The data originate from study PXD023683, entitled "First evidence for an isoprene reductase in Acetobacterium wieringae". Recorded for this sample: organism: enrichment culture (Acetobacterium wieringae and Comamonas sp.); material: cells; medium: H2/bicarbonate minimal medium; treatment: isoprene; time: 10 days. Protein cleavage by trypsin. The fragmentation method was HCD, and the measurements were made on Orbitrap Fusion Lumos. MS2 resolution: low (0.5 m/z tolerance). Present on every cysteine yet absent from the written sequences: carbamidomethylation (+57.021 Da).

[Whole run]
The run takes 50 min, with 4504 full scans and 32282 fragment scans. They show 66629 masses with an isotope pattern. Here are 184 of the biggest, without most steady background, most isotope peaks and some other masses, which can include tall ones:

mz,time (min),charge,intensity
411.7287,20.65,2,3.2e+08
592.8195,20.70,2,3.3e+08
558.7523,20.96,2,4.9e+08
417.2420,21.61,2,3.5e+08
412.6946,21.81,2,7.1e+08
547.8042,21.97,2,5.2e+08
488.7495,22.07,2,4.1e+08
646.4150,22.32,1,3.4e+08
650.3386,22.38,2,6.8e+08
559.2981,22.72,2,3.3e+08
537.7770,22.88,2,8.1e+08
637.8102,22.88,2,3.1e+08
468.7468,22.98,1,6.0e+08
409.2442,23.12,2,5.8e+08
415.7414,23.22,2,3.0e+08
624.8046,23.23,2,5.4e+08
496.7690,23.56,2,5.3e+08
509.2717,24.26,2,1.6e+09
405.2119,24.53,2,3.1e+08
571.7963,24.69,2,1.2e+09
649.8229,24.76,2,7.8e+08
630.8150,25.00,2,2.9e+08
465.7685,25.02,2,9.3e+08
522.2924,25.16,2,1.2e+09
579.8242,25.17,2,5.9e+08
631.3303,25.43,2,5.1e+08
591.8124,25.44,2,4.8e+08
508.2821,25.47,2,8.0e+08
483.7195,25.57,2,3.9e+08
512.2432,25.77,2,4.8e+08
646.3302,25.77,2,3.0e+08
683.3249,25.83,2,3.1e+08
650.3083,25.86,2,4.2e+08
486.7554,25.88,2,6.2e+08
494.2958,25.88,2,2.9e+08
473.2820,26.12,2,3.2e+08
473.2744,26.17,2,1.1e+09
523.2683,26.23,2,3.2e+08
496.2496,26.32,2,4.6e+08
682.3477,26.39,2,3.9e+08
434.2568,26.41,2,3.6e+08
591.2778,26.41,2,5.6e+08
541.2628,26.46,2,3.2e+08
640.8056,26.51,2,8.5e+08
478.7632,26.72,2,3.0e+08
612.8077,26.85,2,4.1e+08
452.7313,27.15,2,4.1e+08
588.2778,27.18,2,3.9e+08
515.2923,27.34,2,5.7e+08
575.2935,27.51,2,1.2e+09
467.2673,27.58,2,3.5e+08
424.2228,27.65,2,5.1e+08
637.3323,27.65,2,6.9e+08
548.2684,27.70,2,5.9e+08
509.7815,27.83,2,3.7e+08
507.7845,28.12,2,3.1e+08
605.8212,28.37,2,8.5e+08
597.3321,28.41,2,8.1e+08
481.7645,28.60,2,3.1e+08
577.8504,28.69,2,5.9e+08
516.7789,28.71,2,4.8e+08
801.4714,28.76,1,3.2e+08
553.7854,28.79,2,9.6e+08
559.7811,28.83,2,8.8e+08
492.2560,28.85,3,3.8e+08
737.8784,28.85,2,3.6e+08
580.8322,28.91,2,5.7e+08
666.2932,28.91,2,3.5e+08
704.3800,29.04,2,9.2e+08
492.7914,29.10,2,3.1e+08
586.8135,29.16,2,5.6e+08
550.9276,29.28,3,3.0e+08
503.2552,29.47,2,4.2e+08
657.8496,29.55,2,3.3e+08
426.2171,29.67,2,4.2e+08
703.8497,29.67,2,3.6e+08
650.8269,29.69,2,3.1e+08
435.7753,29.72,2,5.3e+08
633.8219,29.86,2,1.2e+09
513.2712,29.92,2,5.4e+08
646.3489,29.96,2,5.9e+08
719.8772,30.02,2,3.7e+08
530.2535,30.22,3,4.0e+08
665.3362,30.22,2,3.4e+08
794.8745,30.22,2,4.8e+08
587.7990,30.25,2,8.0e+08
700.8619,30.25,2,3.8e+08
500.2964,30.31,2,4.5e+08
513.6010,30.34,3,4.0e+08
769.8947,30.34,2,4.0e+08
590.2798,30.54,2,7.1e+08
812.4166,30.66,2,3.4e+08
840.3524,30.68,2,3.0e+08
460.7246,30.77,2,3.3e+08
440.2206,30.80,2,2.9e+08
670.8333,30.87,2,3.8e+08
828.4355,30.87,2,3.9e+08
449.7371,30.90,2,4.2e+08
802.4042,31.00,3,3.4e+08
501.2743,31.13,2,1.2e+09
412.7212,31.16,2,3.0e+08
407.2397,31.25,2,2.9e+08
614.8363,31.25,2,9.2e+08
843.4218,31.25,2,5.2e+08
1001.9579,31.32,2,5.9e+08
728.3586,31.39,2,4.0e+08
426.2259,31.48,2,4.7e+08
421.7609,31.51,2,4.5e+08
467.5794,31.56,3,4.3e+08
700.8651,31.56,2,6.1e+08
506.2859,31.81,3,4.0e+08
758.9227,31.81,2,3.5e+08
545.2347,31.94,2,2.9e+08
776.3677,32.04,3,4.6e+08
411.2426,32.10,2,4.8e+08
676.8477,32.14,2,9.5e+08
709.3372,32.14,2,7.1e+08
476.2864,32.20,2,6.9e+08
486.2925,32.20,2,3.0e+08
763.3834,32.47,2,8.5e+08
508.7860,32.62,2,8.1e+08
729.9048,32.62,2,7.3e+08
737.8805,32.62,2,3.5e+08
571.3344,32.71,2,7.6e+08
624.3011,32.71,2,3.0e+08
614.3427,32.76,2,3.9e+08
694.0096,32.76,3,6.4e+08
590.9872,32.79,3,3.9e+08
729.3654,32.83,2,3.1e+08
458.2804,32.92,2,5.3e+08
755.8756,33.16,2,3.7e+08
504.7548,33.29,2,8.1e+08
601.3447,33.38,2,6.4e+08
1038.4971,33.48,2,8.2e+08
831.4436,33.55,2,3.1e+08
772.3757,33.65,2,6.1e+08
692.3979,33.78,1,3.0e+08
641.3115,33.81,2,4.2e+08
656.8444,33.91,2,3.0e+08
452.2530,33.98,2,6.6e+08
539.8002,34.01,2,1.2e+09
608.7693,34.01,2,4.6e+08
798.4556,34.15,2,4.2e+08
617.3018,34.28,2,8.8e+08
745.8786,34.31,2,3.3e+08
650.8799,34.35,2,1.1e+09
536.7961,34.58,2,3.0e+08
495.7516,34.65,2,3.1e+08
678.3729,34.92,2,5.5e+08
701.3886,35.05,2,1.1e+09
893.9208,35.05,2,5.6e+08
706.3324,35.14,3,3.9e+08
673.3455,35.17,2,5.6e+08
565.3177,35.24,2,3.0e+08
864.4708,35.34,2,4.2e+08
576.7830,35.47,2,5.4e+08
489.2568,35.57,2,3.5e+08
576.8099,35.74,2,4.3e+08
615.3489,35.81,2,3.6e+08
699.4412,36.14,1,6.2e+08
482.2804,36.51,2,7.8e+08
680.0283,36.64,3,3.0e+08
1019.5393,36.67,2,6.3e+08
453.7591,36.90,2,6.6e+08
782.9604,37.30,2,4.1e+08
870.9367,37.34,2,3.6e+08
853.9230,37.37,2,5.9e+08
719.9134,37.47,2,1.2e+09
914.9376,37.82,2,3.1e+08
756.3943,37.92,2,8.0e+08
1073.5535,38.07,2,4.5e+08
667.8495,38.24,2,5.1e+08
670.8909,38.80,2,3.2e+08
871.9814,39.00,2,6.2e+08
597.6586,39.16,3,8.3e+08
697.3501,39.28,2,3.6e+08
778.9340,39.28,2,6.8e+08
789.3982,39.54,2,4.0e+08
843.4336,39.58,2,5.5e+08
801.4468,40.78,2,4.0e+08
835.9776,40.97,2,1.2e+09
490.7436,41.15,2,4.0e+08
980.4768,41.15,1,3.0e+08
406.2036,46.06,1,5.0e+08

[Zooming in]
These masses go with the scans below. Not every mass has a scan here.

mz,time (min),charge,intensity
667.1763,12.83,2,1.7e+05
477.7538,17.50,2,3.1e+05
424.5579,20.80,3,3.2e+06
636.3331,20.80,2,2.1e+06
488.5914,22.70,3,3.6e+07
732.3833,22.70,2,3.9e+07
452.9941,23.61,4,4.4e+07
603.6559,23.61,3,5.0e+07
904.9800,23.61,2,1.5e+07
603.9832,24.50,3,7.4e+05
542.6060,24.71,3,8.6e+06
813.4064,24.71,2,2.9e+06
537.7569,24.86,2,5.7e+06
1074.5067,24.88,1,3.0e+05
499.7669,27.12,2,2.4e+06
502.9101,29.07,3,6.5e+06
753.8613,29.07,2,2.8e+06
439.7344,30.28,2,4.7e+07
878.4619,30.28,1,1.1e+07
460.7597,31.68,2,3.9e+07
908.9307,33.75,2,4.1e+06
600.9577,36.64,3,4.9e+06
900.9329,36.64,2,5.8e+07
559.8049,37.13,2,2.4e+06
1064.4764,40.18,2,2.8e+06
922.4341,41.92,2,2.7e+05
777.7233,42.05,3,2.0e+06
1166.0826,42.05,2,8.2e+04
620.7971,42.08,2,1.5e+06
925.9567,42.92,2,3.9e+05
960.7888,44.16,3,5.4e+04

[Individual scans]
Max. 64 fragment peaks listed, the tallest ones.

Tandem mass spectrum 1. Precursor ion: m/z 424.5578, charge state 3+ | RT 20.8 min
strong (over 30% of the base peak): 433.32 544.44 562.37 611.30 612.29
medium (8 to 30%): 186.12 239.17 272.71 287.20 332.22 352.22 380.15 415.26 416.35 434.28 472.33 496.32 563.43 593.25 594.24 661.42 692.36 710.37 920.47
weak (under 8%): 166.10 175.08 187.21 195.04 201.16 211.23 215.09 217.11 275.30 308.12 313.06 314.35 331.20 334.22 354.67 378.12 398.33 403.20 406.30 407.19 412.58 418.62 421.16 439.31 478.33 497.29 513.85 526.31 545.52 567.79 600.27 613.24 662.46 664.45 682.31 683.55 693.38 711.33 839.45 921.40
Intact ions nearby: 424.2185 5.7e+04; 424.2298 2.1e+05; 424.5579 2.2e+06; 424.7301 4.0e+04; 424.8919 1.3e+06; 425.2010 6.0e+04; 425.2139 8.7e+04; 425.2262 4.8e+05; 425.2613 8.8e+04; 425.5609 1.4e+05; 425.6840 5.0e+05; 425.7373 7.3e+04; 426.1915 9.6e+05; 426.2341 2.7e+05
Suggested sequence: HTISGDVETGKK, 99%
Explained peaks: y_2 at 275.30, y_3 at 332.22, y_4 at 433.32, y_5 at 562.37, y_6 at 661.42, y_6^2 at 331.20, y_9 at 920.47, y_11^2 at 567.79, b_2 at 239.17, b_3 at 352.22, b_4 at 439.31, b_5 at 496.32, b_6 at 611.30, b_7 at 710.37, b_8 at 839.45, y_4-H2O at 415.26, b_3-H2O at 334.22, b_5-H2O at 478.33, b_6-H2O at 593.25, b_7-H2O at 692.36, y_4 iso1 at 434.28, b_6-H2O iso1 at 594.24, b_6 iso1 at 612.29, b_7-H2O iso1 at 693.38, b_7 iso1 at 711.33, y_9 iso1 at 921.40

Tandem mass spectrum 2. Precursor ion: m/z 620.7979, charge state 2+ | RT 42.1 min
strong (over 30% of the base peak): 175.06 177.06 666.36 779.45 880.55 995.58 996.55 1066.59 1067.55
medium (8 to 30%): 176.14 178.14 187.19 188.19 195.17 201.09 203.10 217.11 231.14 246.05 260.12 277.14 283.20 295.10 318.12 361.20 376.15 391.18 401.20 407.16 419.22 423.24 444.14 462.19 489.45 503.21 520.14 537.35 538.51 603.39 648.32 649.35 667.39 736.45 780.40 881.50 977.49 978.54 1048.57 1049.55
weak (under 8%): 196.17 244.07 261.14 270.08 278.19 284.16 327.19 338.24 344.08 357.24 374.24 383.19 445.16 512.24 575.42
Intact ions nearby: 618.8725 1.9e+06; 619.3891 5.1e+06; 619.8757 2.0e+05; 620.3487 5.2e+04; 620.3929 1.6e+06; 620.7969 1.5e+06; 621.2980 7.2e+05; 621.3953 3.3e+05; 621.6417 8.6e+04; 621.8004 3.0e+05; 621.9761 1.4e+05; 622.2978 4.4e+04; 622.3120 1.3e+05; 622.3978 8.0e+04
Suggested sequence: [Carbamyl]-MADTIENYLK, 80% / another sequence or form, 20%
Explained peaks: y_2 at 260.12, y_3 at 423.24, y_4 at 537.35, y_5 at 666.36, y_6 at 779.45, y_7 at 880.55, y_8 at 995.58, y_9 at 1066.59, b_1 at 175.06, b_2 at 246.05, b_3 at 361.20, b_4 at 462.19, b_5 at 575.42, y_5-H2O at 648.32, y_8-H2O at 977.49, y_9-H2O at 1048.57, y_9-NH3 at 1049.55, b_3-NH3 at 344.08, b_4-H2O at 444.14, y_4 iso1 at 538.51, y_5 iso1 at 667.39, y_6 iso1 at 780.40, y_7 iso1 at 881.50, y_8 iso1 at 996.55, y_9 iso1 at 1067.55

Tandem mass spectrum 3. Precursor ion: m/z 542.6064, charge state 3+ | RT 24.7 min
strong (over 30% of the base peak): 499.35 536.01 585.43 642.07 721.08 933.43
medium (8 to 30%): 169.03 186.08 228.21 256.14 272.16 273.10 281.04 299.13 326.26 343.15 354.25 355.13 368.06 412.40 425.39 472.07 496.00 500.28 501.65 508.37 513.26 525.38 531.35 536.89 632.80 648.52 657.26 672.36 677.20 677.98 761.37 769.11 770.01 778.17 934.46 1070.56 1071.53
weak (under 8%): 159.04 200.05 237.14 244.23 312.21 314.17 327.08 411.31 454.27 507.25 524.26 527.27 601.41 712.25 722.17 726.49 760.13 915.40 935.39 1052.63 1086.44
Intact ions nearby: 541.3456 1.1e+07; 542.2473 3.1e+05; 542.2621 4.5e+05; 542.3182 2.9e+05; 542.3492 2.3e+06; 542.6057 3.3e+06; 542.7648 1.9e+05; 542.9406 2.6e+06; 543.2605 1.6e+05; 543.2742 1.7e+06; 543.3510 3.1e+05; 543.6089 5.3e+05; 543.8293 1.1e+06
Suggested sequence: ANSAIVHGGFAESHTK, 99%
Explained peaks: y_5 at 601.41, y_6 at 672.36, y_9 at 933.43, y_10 at 1070.56, y_10^2 at 536.01, y_11^2 at 585.43, y_12^2 at 642.07, y_13^2 at 677.20, y_14^2 at 721.08, y_15^2 at 778.17, b_2 at 186.08, b_11^2 at 513.26, y_4-H2O at 454.27, y_9-H2O at 915.40, y_12-H2O^2 at 632.80, b_2-NH3 at 169.03, b_3-NH3 at 256.14, y_9 iso1 at 934.46

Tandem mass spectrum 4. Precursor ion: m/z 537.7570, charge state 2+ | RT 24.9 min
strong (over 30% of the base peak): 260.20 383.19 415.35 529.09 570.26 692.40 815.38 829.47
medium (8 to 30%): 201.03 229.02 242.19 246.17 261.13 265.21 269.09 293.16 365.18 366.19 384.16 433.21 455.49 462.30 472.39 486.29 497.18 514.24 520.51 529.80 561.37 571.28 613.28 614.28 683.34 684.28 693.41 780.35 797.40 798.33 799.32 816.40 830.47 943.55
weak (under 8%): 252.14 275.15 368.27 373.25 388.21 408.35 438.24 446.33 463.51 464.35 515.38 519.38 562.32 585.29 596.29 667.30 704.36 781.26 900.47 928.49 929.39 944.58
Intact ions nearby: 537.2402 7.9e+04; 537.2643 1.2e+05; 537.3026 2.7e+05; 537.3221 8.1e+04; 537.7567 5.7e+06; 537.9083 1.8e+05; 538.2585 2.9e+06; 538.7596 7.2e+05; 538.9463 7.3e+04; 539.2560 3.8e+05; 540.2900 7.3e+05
Suggested sequence: MNHMVSDIK, 99%
Explained peaks: y_2 at 260.20, y_4 at 462.30, y_5 at 561.37, y_6 at 692.40, y_7 at 829.47, y_7^2 at 415.35, y_8 at 943.55, y_8^2 at 472.39, b_2 at 246.17, b_3 at 383.19, b_4 at 514.24, b_5 at 613.28, b_7 at 815.38, b_8 at 928.49, y_2-H2O at 242.19, b_2-NH3 at 229.02, b_3-H2O at 365.18, b_3-NH3 at 366.19, b_4-NH3 at 497.18, b_5-NH3 at 596.29, b_6-NH3 at 683.34, b_7-H2O at 797.40, b_7-NH3 at 798.33, a_5 at 585.29, a_8 at 900.47, parent-H2O^2 at 529.09, b_3 iso1 at 384.16, b_4 iso1 at 515.38, y_5 iso1 at 562.32, b_5 iso1 at 614.28, y_6 iso1 at 693.41, b_7-NH3 iso1 at 799.32, b_7 iso1 at 816.40, y_7 iso1 at 830.47, y_8 iso1 at 944.58

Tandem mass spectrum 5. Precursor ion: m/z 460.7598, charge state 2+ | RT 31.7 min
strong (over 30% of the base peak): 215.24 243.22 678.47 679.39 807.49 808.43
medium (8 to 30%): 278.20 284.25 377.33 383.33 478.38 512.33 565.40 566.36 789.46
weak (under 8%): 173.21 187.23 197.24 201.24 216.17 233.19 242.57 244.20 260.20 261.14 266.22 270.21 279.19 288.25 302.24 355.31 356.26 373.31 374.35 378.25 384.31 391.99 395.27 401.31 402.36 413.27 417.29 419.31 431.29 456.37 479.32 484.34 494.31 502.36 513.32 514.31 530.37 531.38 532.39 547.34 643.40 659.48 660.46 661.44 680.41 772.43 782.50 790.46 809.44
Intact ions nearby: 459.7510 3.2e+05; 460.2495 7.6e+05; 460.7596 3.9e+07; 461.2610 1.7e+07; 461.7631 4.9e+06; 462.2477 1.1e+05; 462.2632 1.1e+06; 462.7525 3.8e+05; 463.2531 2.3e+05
Suggested sequence: IELSTVMK, 99%
Explained peaks: y_2 at 278.20, y_3 at 377.33, y_4 at 478.38, y_5 at 565.40, y_6 at 678.47, y_7 at 807.49, b_2 at 243.22, b_3 at 356.26, b_6 at 643.40, y_2-H2O at 260.20, y_6-H2O at 660.46, y_7-H2O at 789.46, a_2 at 215.24, y_3 iso1 at 378.25, y_4 iso1 at 479.32, y_5 iso1 at 566.36, y_6 iso1 at 679.39, y_7 iso1 at 808.43

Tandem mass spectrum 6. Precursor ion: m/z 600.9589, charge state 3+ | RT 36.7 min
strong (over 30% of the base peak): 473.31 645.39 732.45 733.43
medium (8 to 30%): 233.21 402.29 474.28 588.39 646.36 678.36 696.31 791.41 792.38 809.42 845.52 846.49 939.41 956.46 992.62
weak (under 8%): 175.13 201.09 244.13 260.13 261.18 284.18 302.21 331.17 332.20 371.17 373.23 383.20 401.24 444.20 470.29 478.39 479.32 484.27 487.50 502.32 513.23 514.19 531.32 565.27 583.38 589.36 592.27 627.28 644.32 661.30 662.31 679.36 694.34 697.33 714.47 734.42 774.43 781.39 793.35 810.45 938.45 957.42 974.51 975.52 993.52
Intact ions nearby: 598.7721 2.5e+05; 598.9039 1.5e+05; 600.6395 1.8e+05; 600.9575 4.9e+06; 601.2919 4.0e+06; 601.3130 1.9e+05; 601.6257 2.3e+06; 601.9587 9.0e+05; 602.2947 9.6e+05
Suggested sequence: FSNESMIFISGDAGAVR, 99%
Explained peaks: y_1 at 175.13, y_4 at 402.29, y_5 at 473.31, y_6 at 588.39, y_7 at 645.39, y_8 at 732.45, y_9 at 845.52, y_10 at 992.62, b_4 at 478.39, b_5 at 565.27, b_6 at 696.31, b_7 at 809.42, b_8 at 956.46, b_3-H2O at 331.17, b_6-H2O at 678.36, b_7-H2O at 791.41, b_7-NH3 at 792.38, b_8-H2O at 938.45, b_8-NH3 at 939.41, y_5 iso1 at 474.28, y_6 iso1 at 589.36, y_7 iso1 at 646.36, b_6 iso1 at 697.33, y_8 iso1 at 733.43, b_7-NH3 iso1 at 793.35, b_7 iso1 at 810.45, y_9 iso1 at 846.49, b_8 iso1 at 957.42, y_10 iso1 at 993.52

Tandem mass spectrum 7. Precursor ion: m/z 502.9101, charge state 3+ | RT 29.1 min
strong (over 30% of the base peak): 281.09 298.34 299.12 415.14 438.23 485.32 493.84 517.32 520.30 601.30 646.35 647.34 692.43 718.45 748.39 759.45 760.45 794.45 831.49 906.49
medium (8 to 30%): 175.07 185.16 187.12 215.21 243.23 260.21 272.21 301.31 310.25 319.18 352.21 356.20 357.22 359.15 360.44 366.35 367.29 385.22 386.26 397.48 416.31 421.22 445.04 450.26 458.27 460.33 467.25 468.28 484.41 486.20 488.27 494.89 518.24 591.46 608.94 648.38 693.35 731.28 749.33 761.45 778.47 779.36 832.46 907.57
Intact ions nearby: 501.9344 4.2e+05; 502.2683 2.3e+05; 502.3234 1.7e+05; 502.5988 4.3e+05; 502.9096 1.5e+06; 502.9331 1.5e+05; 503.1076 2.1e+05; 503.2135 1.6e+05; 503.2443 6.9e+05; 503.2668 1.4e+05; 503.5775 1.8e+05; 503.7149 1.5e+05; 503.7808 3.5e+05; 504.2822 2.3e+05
Suggested sequence: KGDHYFIEMNPR, 99%
Explained peaks: y_1 at 175.07, y_2 at 272.21, y_3 at 386.26, y_4 at 517.32, y_5 at 646.35, y_6 at 759.45, y_7 at 906.49, b_4 at 438.23, b_5 at 601.30, b_6 at 748.39, b_4-NH3 at 421.22, b_5^2 or b_3 at 301.31, y_4 iso1 at 518.24, y_5 iso1 at 647.34, b_6 iso1 at 749.33, y_6 iso1 at 760.45, y_7 iso1 at 907.57

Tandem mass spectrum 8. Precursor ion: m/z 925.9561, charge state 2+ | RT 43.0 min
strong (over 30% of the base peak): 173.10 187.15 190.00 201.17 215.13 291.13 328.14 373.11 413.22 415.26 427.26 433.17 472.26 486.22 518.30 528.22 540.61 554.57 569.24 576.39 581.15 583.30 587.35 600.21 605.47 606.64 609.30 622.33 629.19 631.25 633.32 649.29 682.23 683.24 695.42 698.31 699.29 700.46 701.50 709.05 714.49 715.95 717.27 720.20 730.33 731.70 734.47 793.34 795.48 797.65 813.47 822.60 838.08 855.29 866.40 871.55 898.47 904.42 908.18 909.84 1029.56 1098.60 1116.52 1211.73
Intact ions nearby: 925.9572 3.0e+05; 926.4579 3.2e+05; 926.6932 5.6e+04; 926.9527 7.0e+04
Suggested sequence: TLADADLIDTSLMTVTGN, 99%
Explained peaks: y_2 at 190.00, y_3 at 291.13, y_6 at 622.33, b_2 at 215.13, b_5 at 472.26, b_6 at 587.35, b_7 at 700.46, b_8 at 813.47, b_10 at 1029.56, b_11 at 1116.52, b_6-H2O at 569.24, b_8-H2O at 795.48, a_2 at 187.15, b_7 iso1 at 701.50

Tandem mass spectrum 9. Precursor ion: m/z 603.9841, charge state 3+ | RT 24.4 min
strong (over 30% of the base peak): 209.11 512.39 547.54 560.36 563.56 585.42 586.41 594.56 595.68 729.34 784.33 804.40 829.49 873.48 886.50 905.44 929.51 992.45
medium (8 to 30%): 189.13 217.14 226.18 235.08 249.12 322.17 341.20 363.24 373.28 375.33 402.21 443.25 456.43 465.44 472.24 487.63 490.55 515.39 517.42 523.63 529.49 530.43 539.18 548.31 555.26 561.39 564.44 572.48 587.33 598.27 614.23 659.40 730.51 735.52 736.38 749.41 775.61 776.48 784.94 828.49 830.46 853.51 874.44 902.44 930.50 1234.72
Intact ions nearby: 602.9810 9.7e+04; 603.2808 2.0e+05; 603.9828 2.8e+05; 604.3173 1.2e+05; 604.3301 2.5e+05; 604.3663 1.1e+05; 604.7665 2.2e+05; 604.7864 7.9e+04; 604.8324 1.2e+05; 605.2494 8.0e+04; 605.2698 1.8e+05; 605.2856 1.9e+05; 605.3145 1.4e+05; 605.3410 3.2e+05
Suggested sequence: NKPHVN[Deamidated]VGTIGHVDHGK, 70% / N[Deamidated]KPHVNVGTIGHVDHGK, 20%
Localization is not certain.
Explained peaks, taking the likeliest candidate: y_3 at 341.20, y_4 at 456.43, y_5 at 555.26, y_7 at 749.41, y_7^2 at 375.33, y_12 at 1234.72, y_15^2 at 784.33, b_14^2 at 735.52, b_15^2 at 804.40, b_2-NH3 at 226.18, b_3-H2O or y_9^3 at 322.17, parent-H2O^3 at 598.27

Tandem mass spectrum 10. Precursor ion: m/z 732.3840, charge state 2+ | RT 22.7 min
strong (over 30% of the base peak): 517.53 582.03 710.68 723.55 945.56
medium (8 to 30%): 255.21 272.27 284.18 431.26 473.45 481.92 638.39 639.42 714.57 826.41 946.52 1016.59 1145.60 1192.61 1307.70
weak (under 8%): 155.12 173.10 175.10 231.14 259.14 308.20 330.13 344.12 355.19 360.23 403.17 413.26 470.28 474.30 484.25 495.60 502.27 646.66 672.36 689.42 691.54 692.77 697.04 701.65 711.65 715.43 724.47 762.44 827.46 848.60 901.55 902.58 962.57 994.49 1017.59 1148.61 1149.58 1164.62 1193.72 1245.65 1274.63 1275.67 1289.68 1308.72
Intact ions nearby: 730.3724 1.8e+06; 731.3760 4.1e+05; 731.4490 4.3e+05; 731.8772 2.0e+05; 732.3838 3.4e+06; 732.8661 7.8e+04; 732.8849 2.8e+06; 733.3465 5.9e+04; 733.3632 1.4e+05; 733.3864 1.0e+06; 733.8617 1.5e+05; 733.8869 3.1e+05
Suggested sequence: ATEEAPARPAPTPR, 99%
Explained peaks: y_1 at 175.10, y_2 at 272.27, y_4 at 470.28, y_6 at 638.39, y_9 at 962.57, y_9^2 at 481.92, y_10^2 at 517.53, y_11^2 at 582.03, y_13^2 at 697.04, b_2 at 173.10, b_4 at 431.26, b_5 at 502.27, b_8 at 826.41, b_10 at 994.49, b_12 at 1192.61, b_13 at 1289.68, y_2-NH3 at 255.21, y_3-H2O at 355.19, y_9-NH3 at 945.56, y_10-NH3 at 1016.59, y_11-NH3 at 1145.60, y_12-NH3 at 1274.63, b_2-H2O at 155.12, b_3-H2O at 284.18, b_4-H2O at 413.26, b_5-H2O at 484.25, a_4 at 403.17, a_12 at 1164.62, parent-H2O^2 at 723.55, y_6 iso1 at 639.42, b_8 iso1 at 827.46, y_9-NH3 iso1 at 946.52, y_10-NH3 iso1 at 1017.59, b_12 iso1 at 1193.72, y_12-NH3 iso1 at 1275.67

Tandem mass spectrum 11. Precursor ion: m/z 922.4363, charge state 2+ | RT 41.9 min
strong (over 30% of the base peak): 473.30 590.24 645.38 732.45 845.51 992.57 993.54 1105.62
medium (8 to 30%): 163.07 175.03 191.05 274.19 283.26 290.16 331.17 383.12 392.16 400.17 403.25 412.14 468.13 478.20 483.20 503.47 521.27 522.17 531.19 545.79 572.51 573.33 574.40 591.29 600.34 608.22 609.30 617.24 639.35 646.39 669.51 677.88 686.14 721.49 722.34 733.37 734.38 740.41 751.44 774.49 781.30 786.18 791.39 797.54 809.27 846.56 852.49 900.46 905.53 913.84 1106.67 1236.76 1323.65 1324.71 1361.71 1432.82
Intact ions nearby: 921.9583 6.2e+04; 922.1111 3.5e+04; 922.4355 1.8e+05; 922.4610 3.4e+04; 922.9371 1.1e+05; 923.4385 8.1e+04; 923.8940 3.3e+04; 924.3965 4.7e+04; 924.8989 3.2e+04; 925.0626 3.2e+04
Compared with scan 6, the neutral mass is about 43.00 Da heavier. Shared peaks include scan 6's y_1, y_5, y_7, y_8, y_9 and y_10. Shifted by that mass: scan 6's b_4 to 521.27, b_5 to 608.22, b_7 to 852.49.
Suggested sequence: [Carbamyl]-FSNESMIFISGDAGAVR, 85% / another sequence or form, 15%
Explained peaks: y_1 at 175.03, y_2 at 274.19, y_5 at 473.30, y_7 at 645.38, y_8 at 732.45, y_9 at 845.51, y_10 at 992.57, y_11 at 1105.62, y_12 at 1236.76, y_13 at 1323.65, b_1 at 191.05, b_3 at 392.16, b_4 at 521.27, b_5 at 608.22, b_7 at 852.49, b_5-H2O at 590.24, a_1 at 163.07, b_4 iso1 at 522.17, y_7 iso1 at 646.39, y_8 iso1 at 733.37, y_9 iso1 at 846.56, y_10 iso1 at 993.54, y_11 iso1 at 1106.67, y_13 iso1 at 1324.71

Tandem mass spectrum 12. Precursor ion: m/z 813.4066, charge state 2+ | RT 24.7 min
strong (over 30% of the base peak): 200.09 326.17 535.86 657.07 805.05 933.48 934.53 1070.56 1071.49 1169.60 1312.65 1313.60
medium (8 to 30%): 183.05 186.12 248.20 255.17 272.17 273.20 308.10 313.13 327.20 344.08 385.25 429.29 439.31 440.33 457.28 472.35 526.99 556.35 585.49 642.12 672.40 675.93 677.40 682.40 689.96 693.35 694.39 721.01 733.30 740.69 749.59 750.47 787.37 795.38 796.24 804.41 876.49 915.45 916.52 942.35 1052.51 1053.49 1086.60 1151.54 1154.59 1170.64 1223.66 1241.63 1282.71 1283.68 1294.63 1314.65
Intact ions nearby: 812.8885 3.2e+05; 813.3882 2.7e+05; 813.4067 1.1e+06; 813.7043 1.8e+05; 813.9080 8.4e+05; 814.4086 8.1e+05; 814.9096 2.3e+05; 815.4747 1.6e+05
Same neutral mass as scan 3, at another charge and at about the same time. Shared peaks include scan 3's y_6, y_9, y_10, y_10^2, y_11^2, y_12^2, y_13^2 and y_14^2.
Suggested sequence: ANSAIVHGGFAESHTK, 99%
Explained peaks: y_2 at 248.20, y_3 at 385.25, y_4 at 472.35, y_6 at 672.40, y_8 at 876.49, y_9 at 933.48, y_10 at 1070.56, y_10^2 at 535.86, y_11 at 1169.60, y_11^2 at 585.49, y_12 at 1282.71, y_12^2 at 642.12, y_13^2 at 677.40, y_14^2 at 721.01, b_2 at 186.12, b_3 at 273.20, b_4 at 344.08, b_5 at 457.28, b_6 at 556.35, b_7 at 693.35, b_8 at 750.47, b_12 at 1154.59, b_13 at 1241.63, y_9-H2O at 915.45, y_10-H2O at 1052.51, b_3-H2O at 255.17, b_4-H2O at 326.17, b_5-H2O at 439.31, b_5-NH3 at 440.33, b_13-H2O at 1223.66, a_5 at 429.29, parent-H2O^2 at 804.41, b_7 iso1 at 694.39, y_9-H2O iso1 at 916.52, y_9 iso1 at 934.53, y_10 iso1 at 1071.49, y_11 iso1 at 1170.64, y_12 iso1 at 1283.68

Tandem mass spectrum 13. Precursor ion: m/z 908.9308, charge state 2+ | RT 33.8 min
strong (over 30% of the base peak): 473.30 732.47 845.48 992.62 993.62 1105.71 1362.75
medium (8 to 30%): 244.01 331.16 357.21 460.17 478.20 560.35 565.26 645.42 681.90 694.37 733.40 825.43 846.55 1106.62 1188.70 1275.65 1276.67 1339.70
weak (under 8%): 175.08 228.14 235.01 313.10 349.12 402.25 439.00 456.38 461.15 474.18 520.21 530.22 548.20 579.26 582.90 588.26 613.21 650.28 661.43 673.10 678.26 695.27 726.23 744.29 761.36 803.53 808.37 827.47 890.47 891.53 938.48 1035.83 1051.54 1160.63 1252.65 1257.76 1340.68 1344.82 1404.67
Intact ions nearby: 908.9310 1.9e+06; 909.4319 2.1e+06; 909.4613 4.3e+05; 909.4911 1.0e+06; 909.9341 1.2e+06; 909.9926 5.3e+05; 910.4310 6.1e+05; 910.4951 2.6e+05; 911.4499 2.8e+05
Compared with scan 6, this peptide measures about 15.99 Da heavier. Recurring here: scan 6's y_1, y_4, y_5, y_6, y_7, y_8, y_9 and y_10. Moved by the same mass: scan 6's b_7 to 825.43.
Suggested sequence: FSNESM[Oxidation]IFISGDAGAVR, 99%
Explained peaks: y_1 at 175.08, y_4 at 402.25, y_5 at 473.30, y_6 at 588.26, y_7 at 645.42, y_8 at 732.47, y_9 at 845.48, y_10 at 992.62, y_11 at 1105.71, y_12 at 1252.65, y_13 at 1339.70, b_3 at 349.12, b_4 at 478.20, b_5 at 565.26, b_7 at 825.43, y_5-NH3 at 456.38, y_9-H2O at 827.47, y_13-H2O^2 at 661.43, b_3-H2O at 331.16, b_4-H2O at 460.17, b_5-NH3 at 548.20, b_6-H2O at 694.37, b_7-NH3 at 808.37, y_5 iso1 at 474.18, y_8 iso1 at 733.40, y_9 iso1 at 846.55, y_10 iso1 at 993.62, y_11 iso1 at 1106.62, y_13 iso1 at 1340.68

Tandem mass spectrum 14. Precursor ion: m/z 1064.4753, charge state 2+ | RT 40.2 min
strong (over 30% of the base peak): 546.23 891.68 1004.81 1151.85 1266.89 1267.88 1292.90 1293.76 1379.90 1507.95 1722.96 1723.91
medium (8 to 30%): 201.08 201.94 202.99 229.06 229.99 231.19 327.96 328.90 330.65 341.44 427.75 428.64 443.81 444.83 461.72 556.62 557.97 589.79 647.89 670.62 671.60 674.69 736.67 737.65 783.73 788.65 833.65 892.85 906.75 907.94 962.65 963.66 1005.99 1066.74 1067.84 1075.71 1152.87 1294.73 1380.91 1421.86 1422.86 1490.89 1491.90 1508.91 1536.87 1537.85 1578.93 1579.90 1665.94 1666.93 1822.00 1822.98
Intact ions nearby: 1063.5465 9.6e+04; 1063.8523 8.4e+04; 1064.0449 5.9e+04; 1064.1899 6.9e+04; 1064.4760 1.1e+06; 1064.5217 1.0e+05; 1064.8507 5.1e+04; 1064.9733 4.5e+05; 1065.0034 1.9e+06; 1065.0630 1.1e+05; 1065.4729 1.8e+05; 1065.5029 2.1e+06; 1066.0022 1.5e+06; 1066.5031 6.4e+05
Suggested sequence: ELDSFDEPECGLFEEIAK, 90%
Explained peaks: y_6 at 736.67, y_8 at 906.75, y_9 at 1066.74, y_11 at 1292.90, y_12 at 1421.86, y_13 at 1536.87, y_14-H2O at 1665.94, y_6 iso1 at 737.65, y_8 iso1 at 907.94, y_9 iso1 at 1067.84, y_11 iso1 at 1293.76, y_12 iso1 at 1422.86, y_13 iso1 at 1537.85, y_14-H2O iso1 at 1666.93

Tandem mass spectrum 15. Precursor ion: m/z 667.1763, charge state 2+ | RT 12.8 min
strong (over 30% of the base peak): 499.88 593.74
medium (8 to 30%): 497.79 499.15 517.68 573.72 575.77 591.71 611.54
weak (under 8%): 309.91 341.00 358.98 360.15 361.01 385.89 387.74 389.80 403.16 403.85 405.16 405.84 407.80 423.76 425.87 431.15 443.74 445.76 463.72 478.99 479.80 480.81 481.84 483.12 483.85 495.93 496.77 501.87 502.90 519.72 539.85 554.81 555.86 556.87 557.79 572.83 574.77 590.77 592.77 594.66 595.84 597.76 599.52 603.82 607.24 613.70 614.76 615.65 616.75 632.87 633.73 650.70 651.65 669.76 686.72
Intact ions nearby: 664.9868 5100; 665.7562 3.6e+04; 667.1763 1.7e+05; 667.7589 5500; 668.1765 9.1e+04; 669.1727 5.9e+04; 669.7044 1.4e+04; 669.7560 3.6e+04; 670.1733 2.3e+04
Suggested sequence: no confident match

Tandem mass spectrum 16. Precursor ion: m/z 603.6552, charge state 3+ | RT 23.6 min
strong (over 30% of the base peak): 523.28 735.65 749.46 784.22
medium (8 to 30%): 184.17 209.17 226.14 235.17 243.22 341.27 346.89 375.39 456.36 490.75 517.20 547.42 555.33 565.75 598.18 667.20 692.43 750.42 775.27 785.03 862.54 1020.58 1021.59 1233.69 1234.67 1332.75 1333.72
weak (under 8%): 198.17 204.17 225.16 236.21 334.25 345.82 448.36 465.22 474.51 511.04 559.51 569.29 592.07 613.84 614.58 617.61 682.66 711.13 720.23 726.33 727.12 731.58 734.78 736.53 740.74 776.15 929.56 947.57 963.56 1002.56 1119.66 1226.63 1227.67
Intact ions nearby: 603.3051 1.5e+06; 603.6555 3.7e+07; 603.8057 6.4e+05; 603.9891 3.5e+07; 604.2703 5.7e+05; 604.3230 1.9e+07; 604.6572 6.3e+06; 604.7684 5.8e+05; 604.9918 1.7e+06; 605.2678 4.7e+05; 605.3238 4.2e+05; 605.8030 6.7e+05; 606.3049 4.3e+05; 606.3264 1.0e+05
Suggested sequence: NKPHVNVGTIGHVDHGK, 99%
Explained peaks: y_2 at 204.17, y_3 at 341.27, y_4 at 456.36, y_5 at 555.33, y_6 at 692.43, y_6^2 at 346.89, y_7 at 749.46, y_7^2 at 375.39, y_8 at 862.54, y_9 at 963.56, y_10 at 1020.58, y_10^2 at 511.04, y_11 at 1119.66, y_12 at 1233.69, y_12^2 at 617.61, y_13 at 1332.75, y_13^2 at 667.20, y_14^2 at 735.65, y_15^2 at 784.22, y_15^3 at 523.28, y_16^3 at 565.75, b_2 at 243.22, b_6^2 at 345.82, b_9 at 947.57, b_9^2 at 474.51, b_11^2 at 559.51, y_10-H2O at 1002.56, b_2-H2O at 225.16, b_2-NH3 at 226.14, b_9-H2O at 929.56, y_14^3 or b_14^3 at 490.75, y_7 iso1 at 750.42, y_10 iso1 at 1021.59, y_12 iso1 at 1234.67, y_13 iso1 at 1333.72

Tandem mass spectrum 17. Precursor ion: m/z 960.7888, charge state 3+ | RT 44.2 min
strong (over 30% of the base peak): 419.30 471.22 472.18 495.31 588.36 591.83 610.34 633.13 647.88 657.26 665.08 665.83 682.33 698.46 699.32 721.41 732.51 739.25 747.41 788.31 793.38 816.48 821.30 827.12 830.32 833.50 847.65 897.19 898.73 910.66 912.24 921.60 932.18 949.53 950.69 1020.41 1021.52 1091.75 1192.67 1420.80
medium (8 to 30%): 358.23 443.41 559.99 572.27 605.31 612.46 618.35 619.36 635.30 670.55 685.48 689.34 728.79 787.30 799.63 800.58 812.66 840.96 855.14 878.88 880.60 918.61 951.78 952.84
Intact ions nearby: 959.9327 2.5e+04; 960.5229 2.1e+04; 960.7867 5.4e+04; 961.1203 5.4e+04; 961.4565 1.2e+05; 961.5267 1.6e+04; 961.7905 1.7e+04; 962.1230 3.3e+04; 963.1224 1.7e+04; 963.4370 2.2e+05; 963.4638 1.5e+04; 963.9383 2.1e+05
Suggested sequence: TAGEASQDTEGAQTIEVTAANMVWLMR, 90%
Explained peaks: y_3 at 419.30, y_4 at 605.31, y_7 at 949.53, y_9 at 1091.75, y_10 at 1192.67, y_12 at 1420.80, b_12^2 at 559.99

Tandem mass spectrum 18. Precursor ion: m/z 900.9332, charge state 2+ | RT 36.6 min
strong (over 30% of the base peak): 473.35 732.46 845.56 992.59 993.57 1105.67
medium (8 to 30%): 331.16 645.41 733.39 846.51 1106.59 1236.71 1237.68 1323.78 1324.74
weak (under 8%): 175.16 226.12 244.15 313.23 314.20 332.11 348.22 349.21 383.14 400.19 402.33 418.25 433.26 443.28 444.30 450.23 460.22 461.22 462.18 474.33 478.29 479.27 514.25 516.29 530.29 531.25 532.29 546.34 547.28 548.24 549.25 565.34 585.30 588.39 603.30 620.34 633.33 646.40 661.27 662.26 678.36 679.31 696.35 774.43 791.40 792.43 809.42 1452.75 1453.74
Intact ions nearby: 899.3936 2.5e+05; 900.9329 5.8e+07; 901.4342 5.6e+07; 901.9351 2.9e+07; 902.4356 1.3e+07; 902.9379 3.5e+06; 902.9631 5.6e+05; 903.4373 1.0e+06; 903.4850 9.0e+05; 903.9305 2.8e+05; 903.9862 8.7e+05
Same neutral mass as scan 6, at another charge and at about the same time. Recurring here: that scan's y_1, y_4, y_5, y_6, y_7, y_8, y_9 and y_10.
Suggested sequence: FSNESMIFISGDAGAVR, 99%
Explained peaks: y_1 at 175.16, y_4 at 402.33, y_5 at 473.35, y_6 at 588.39, y_7 at 645.41, y_8 at 732.46, y_9 at 845.56, y_10 at 992.59, y_11 at 1105.67, y_12 at 1236.71, y_13 at 1323.78, y_14 at 1452.75, b_3 at 349.21, b_4 at 478.29, b_5 at 565.34, b_6 at 696.35, b_7 at 809.42, b_3-H2O at 331.16, b_4-H2O at 460.22, b_4-NH3 at 461.22, b_5-H2O at 547.28, b_6-H2O at 678.36, b_7-H2O at 791.40, b_7-NH3 at 792.43, a_4 at 450.23, y_5 iso1 at 474.33, b_4 iso1 at 479.27, y_7 iso1 at 646.40, y_8 iso1 at 733.39, y_9 iso1 at 846.51, y_10 iso1 at 993.57, y_11 iso1 at 1106.59, y_12 iso1 at 1237.68, y_13 iso1 at 1324.74, y_14 iso1 at 1453.74

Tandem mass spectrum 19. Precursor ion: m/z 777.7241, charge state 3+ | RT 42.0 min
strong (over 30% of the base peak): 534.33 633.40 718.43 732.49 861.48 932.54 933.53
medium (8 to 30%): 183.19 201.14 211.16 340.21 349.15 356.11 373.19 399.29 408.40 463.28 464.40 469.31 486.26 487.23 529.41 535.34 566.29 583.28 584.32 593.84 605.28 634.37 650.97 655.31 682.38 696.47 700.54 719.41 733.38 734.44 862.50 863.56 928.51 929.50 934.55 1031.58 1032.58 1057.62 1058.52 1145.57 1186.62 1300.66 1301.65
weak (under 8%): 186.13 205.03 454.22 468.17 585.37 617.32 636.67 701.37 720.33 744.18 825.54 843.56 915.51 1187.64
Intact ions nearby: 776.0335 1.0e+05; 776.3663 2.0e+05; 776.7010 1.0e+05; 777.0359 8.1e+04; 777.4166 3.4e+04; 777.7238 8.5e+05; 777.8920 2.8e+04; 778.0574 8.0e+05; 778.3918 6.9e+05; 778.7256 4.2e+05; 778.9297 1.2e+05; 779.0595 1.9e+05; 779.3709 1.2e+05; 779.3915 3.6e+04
Suggested sequence: TMKEDLPLEENVAEVVANAMK, 99%
Explained peaks: y_3 at 349.15, y_4 at 463.28, y_5 at 534.33, y_6 at 633.40, y_7 at 732.49, y_8 at 861.48, y_9 at 932.54, y_10 at 1031.58, y_11 at 1145.57, y_20^3 at 744.18, b_5 at 605.28, b_6 at 718.43, b_7^2 at 408.40, b_8 at 928.51, b_9 at 1057.62, b_9^2 at 529.41, b_10 at 1186.62, b_10^2 at 593.84, b_11 at 1300.66, b_11^2 at 650.97, y_8-H2O at 843.56, y_9-NH3 at 915.51, a_2 at 205.03, b_12^2 or y_19^3 at 700.54, y_5 iso1 at 535.34, y_6 iso1 at 634.37, b_6 iso1 at 719.41, y_7 iso1 at 733.38, y_8 iso1 at 862.50, b_8 iso1 at 929.50, y_9 iso1 at 933.53, y_10 iso1 at 1032.58, b_9 iso1 at 1058.52, b_10 iso1 at 1187.64, b_11 iso1 at 1301.65

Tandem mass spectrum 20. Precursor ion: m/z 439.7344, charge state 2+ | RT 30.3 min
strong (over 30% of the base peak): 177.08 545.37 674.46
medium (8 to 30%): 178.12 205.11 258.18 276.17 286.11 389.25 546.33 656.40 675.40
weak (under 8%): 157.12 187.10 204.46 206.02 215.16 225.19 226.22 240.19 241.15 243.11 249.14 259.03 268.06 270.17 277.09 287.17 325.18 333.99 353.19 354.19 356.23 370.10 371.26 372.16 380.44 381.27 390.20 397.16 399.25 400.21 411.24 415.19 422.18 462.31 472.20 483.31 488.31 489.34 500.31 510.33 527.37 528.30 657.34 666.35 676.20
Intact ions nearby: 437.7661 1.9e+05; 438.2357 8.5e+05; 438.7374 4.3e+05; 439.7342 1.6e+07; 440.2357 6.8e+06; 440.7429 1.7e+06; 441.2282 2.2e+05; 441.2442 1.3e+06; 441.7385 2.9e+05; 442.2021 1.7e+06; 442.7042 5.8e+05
Suggested sequence: GFEGVLEK, 99%
Explained peaks: y_2 at 276.17, y_3 at 389.25, y_4 at 488.31, y_5 at 545.37, y_6 at 674.46, b_2 at 205.11, y_2-H2O at 258.18, y_3-H2O at 371.26, y_5-NH3 at 528.30, y_6-H2O at 656.40, b_2-H2O at 187.10, a_2 at 177.08, y_3 iso1 at 390.20, y_4 iso1 at 489.34, y_5 iso1 at 546.33, y_6 iso1 at 675.40

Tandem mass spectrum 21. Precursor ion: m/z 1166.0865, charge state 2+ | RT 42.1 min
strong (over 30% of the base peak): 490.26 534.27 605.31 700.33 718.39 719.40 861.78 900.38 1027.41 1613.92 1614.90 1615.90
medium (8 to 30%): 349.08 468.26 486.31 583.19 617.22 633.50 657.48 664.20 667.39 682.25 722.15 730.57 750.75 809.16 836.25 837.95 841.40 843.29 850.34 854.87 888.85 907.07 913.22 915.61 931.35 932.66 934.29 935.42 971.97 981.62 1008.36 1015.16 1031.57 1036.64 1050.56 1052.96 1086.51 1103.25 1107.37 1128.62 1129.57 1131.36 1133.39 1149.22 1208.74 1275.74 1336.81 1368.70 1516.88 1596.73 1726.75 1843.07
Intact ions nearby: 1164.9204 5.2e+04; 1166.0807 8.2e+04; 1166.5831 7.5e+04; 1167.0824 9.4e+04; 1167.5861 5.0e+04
The same neutral mass as scan 19, at another charge and at about the same time. The peaks in common include that scan's b_5, b_6, y_3, y_5, y_6, y_8, y_9 and y_10.
Suggested sequence: TMKEDLPLEENVAEVVANAMK, 99%
Explained peaks: y_3 at 349.08, y_5 at 534.27, y_6 at 633.50, y_8 at 861.78, y_9 at 932.66, y_10 at 1031.57, y_14 at 1516.88, y_15 at 1613.92, y_16 at 1726.75, b_4 at 490.26, b_5 at 605.31, b_6 at 718.39, y_9-NH3 at 915.61, y_11-NH3 at 1128.62, b_6-H2O or b_12^2 at 700.33, y_15 iso1 at 1614.90

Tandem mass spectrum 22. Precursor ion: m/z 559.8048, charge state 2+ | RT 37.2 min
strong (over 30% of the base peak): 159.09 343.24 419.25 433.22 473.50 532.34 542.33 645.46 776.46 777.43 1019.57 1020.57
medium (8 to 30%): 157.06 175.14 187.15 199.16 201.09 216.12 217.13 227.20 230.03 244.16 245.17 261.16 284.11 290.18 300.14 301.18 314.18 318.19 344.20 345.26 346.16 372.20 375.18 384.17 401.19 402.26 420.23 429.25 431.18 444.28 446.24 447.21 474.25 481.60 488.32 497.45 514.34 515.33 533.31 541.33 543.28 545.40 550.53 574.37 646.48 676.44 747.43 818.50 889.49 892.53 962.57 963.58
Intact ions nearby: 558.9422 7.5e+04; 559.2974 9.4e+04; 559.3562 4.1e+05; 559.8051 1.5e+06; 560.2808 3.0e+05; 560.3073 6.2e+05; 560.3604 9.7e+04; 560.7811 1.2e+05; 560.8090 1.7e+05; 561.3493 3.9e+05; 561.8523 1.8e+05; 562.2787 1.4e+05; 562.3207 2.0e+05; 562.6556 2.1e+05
Suggested sequence: VGWMILTGNK, 99%
Explained peaks: y_2 at 261.16, y_3 at 318.19, y_4 at 419.25, y_5 at 532.34, y_6 at 645.46, y_7 at 776.46, y_8 at 962.57, y_9 at 1019.57, b_2 at 157.06, b_3 at 343.24, b_4 at 474.25, y_2-NH3 at 244.16, y_4-NH3 at 402.26, y_5-H2O at 514.34, a_4 at 446.24, immonium W at 159.09, y_4 iso1 at 420.23, y_5 iso1 at 533.31, y_6 iso1 at 646.48, y_7 iso1 at 777.43, y_9 iso1 at 1020.57

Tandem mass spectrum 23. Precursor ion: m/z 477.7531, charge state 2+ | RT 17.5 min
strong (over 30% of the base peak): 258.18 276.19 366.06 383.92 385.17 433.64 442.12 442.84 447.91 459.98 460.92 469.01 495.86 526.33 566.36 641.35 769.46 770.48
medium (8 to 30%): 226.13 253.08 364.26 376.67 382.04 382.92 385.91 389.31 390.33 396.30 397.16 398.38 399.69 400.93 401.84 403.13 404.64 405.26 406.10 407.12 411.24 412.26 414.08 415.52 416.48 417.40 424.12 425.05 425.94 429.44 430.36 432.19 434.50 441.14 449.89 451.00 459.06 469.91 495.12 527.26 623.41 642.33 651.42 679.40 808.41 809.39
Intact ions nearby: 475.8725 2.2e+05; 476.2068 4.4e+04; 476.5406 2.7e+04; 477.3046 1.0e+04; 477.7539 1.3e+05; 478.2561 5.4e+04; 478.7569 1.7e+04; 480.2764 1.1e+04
Suggested sequence: ANKN[Deamidated]HIEK, 99%
Explained peaks: y_2 at 276.19, y_3 at 389.31, y_4 at 526.33, y_5 at 641.35, y_6 at 769.46, y_6^2 at 385.17, b_5 at 566.36, b_6 at 679.40, b_7 at 808.41, b_4-H2O at 411.24, b_4-NH3 at 412.26, parent-H2O^2 at 469.01, y_4 iso1 at 527.26, y_5 iso1 at 642.33, y_6 iso1 at 770.48

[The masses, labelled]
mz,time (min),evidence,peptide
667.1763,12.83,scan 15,unknown
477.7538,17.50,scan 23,ANKN[Deamidated]HIEK
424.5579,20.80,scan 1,HTISGDVETGKK
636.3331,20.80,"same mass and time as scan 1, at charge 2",HTISGDVETGKK
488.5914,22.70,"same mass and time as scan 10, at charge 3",ATEEAPARPAPTPR
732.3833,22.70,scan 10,ATEEAPARPAPTPR
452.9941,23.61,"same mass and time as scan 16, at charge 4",NKPHVNVGTIGHVDHGK
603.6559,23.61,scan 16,NKPHVNVGTIGHVDHGK
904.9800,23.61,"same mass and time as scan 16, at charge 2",NKPHVNVGTIGHVDHGK
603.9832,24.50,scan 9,NKPHVN[Deamidated]VGTIGHVDHGK (site uncertain)
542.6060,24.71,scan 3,ANSAIVHGGFAESHTK
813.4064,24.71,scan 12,ANSAIVHGGFAESHTK
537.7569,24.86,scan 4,MNHMVSDIK
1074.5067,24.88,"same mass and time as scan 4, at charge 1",MNHMVSDIK
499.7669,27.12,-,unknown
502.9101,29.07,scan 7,KGDHYFIEMNPR
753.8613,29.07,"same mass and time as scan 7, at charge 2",KGDHYFIEMNPR
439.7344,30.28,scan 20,GFEGVLEK
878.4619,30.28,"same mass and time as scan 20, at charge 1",GFEGVLEK
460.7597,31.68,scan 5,IELSTVMK
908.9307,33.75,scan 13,FSNESM[Oxidation]IFISGDAGAVR
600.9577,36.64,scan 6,FSNESMIFISGDAGAVR
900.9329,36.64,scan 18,FSNESMIFISGDAGAVR
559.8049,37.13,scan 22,VGWMILTGNK
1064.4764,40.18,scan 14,ELDSFDEPECGLFEEIAK
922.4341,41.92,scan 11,[Carbamyl]-FSNESMIFISGDAGAVR
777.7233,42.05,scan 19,TMKEDLPLEENVAEVVANAMK
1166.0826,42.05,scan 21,TMKEDLPLEENVAEVVANAMK
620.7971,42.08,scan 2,[Carbamyl]-MADTIENYLK (uncertain)
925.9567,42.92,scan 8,TLADADLIDTSLMTVTGN
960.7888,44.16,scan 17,TAGEASQDTEGAQTIEVTAANMVWLMR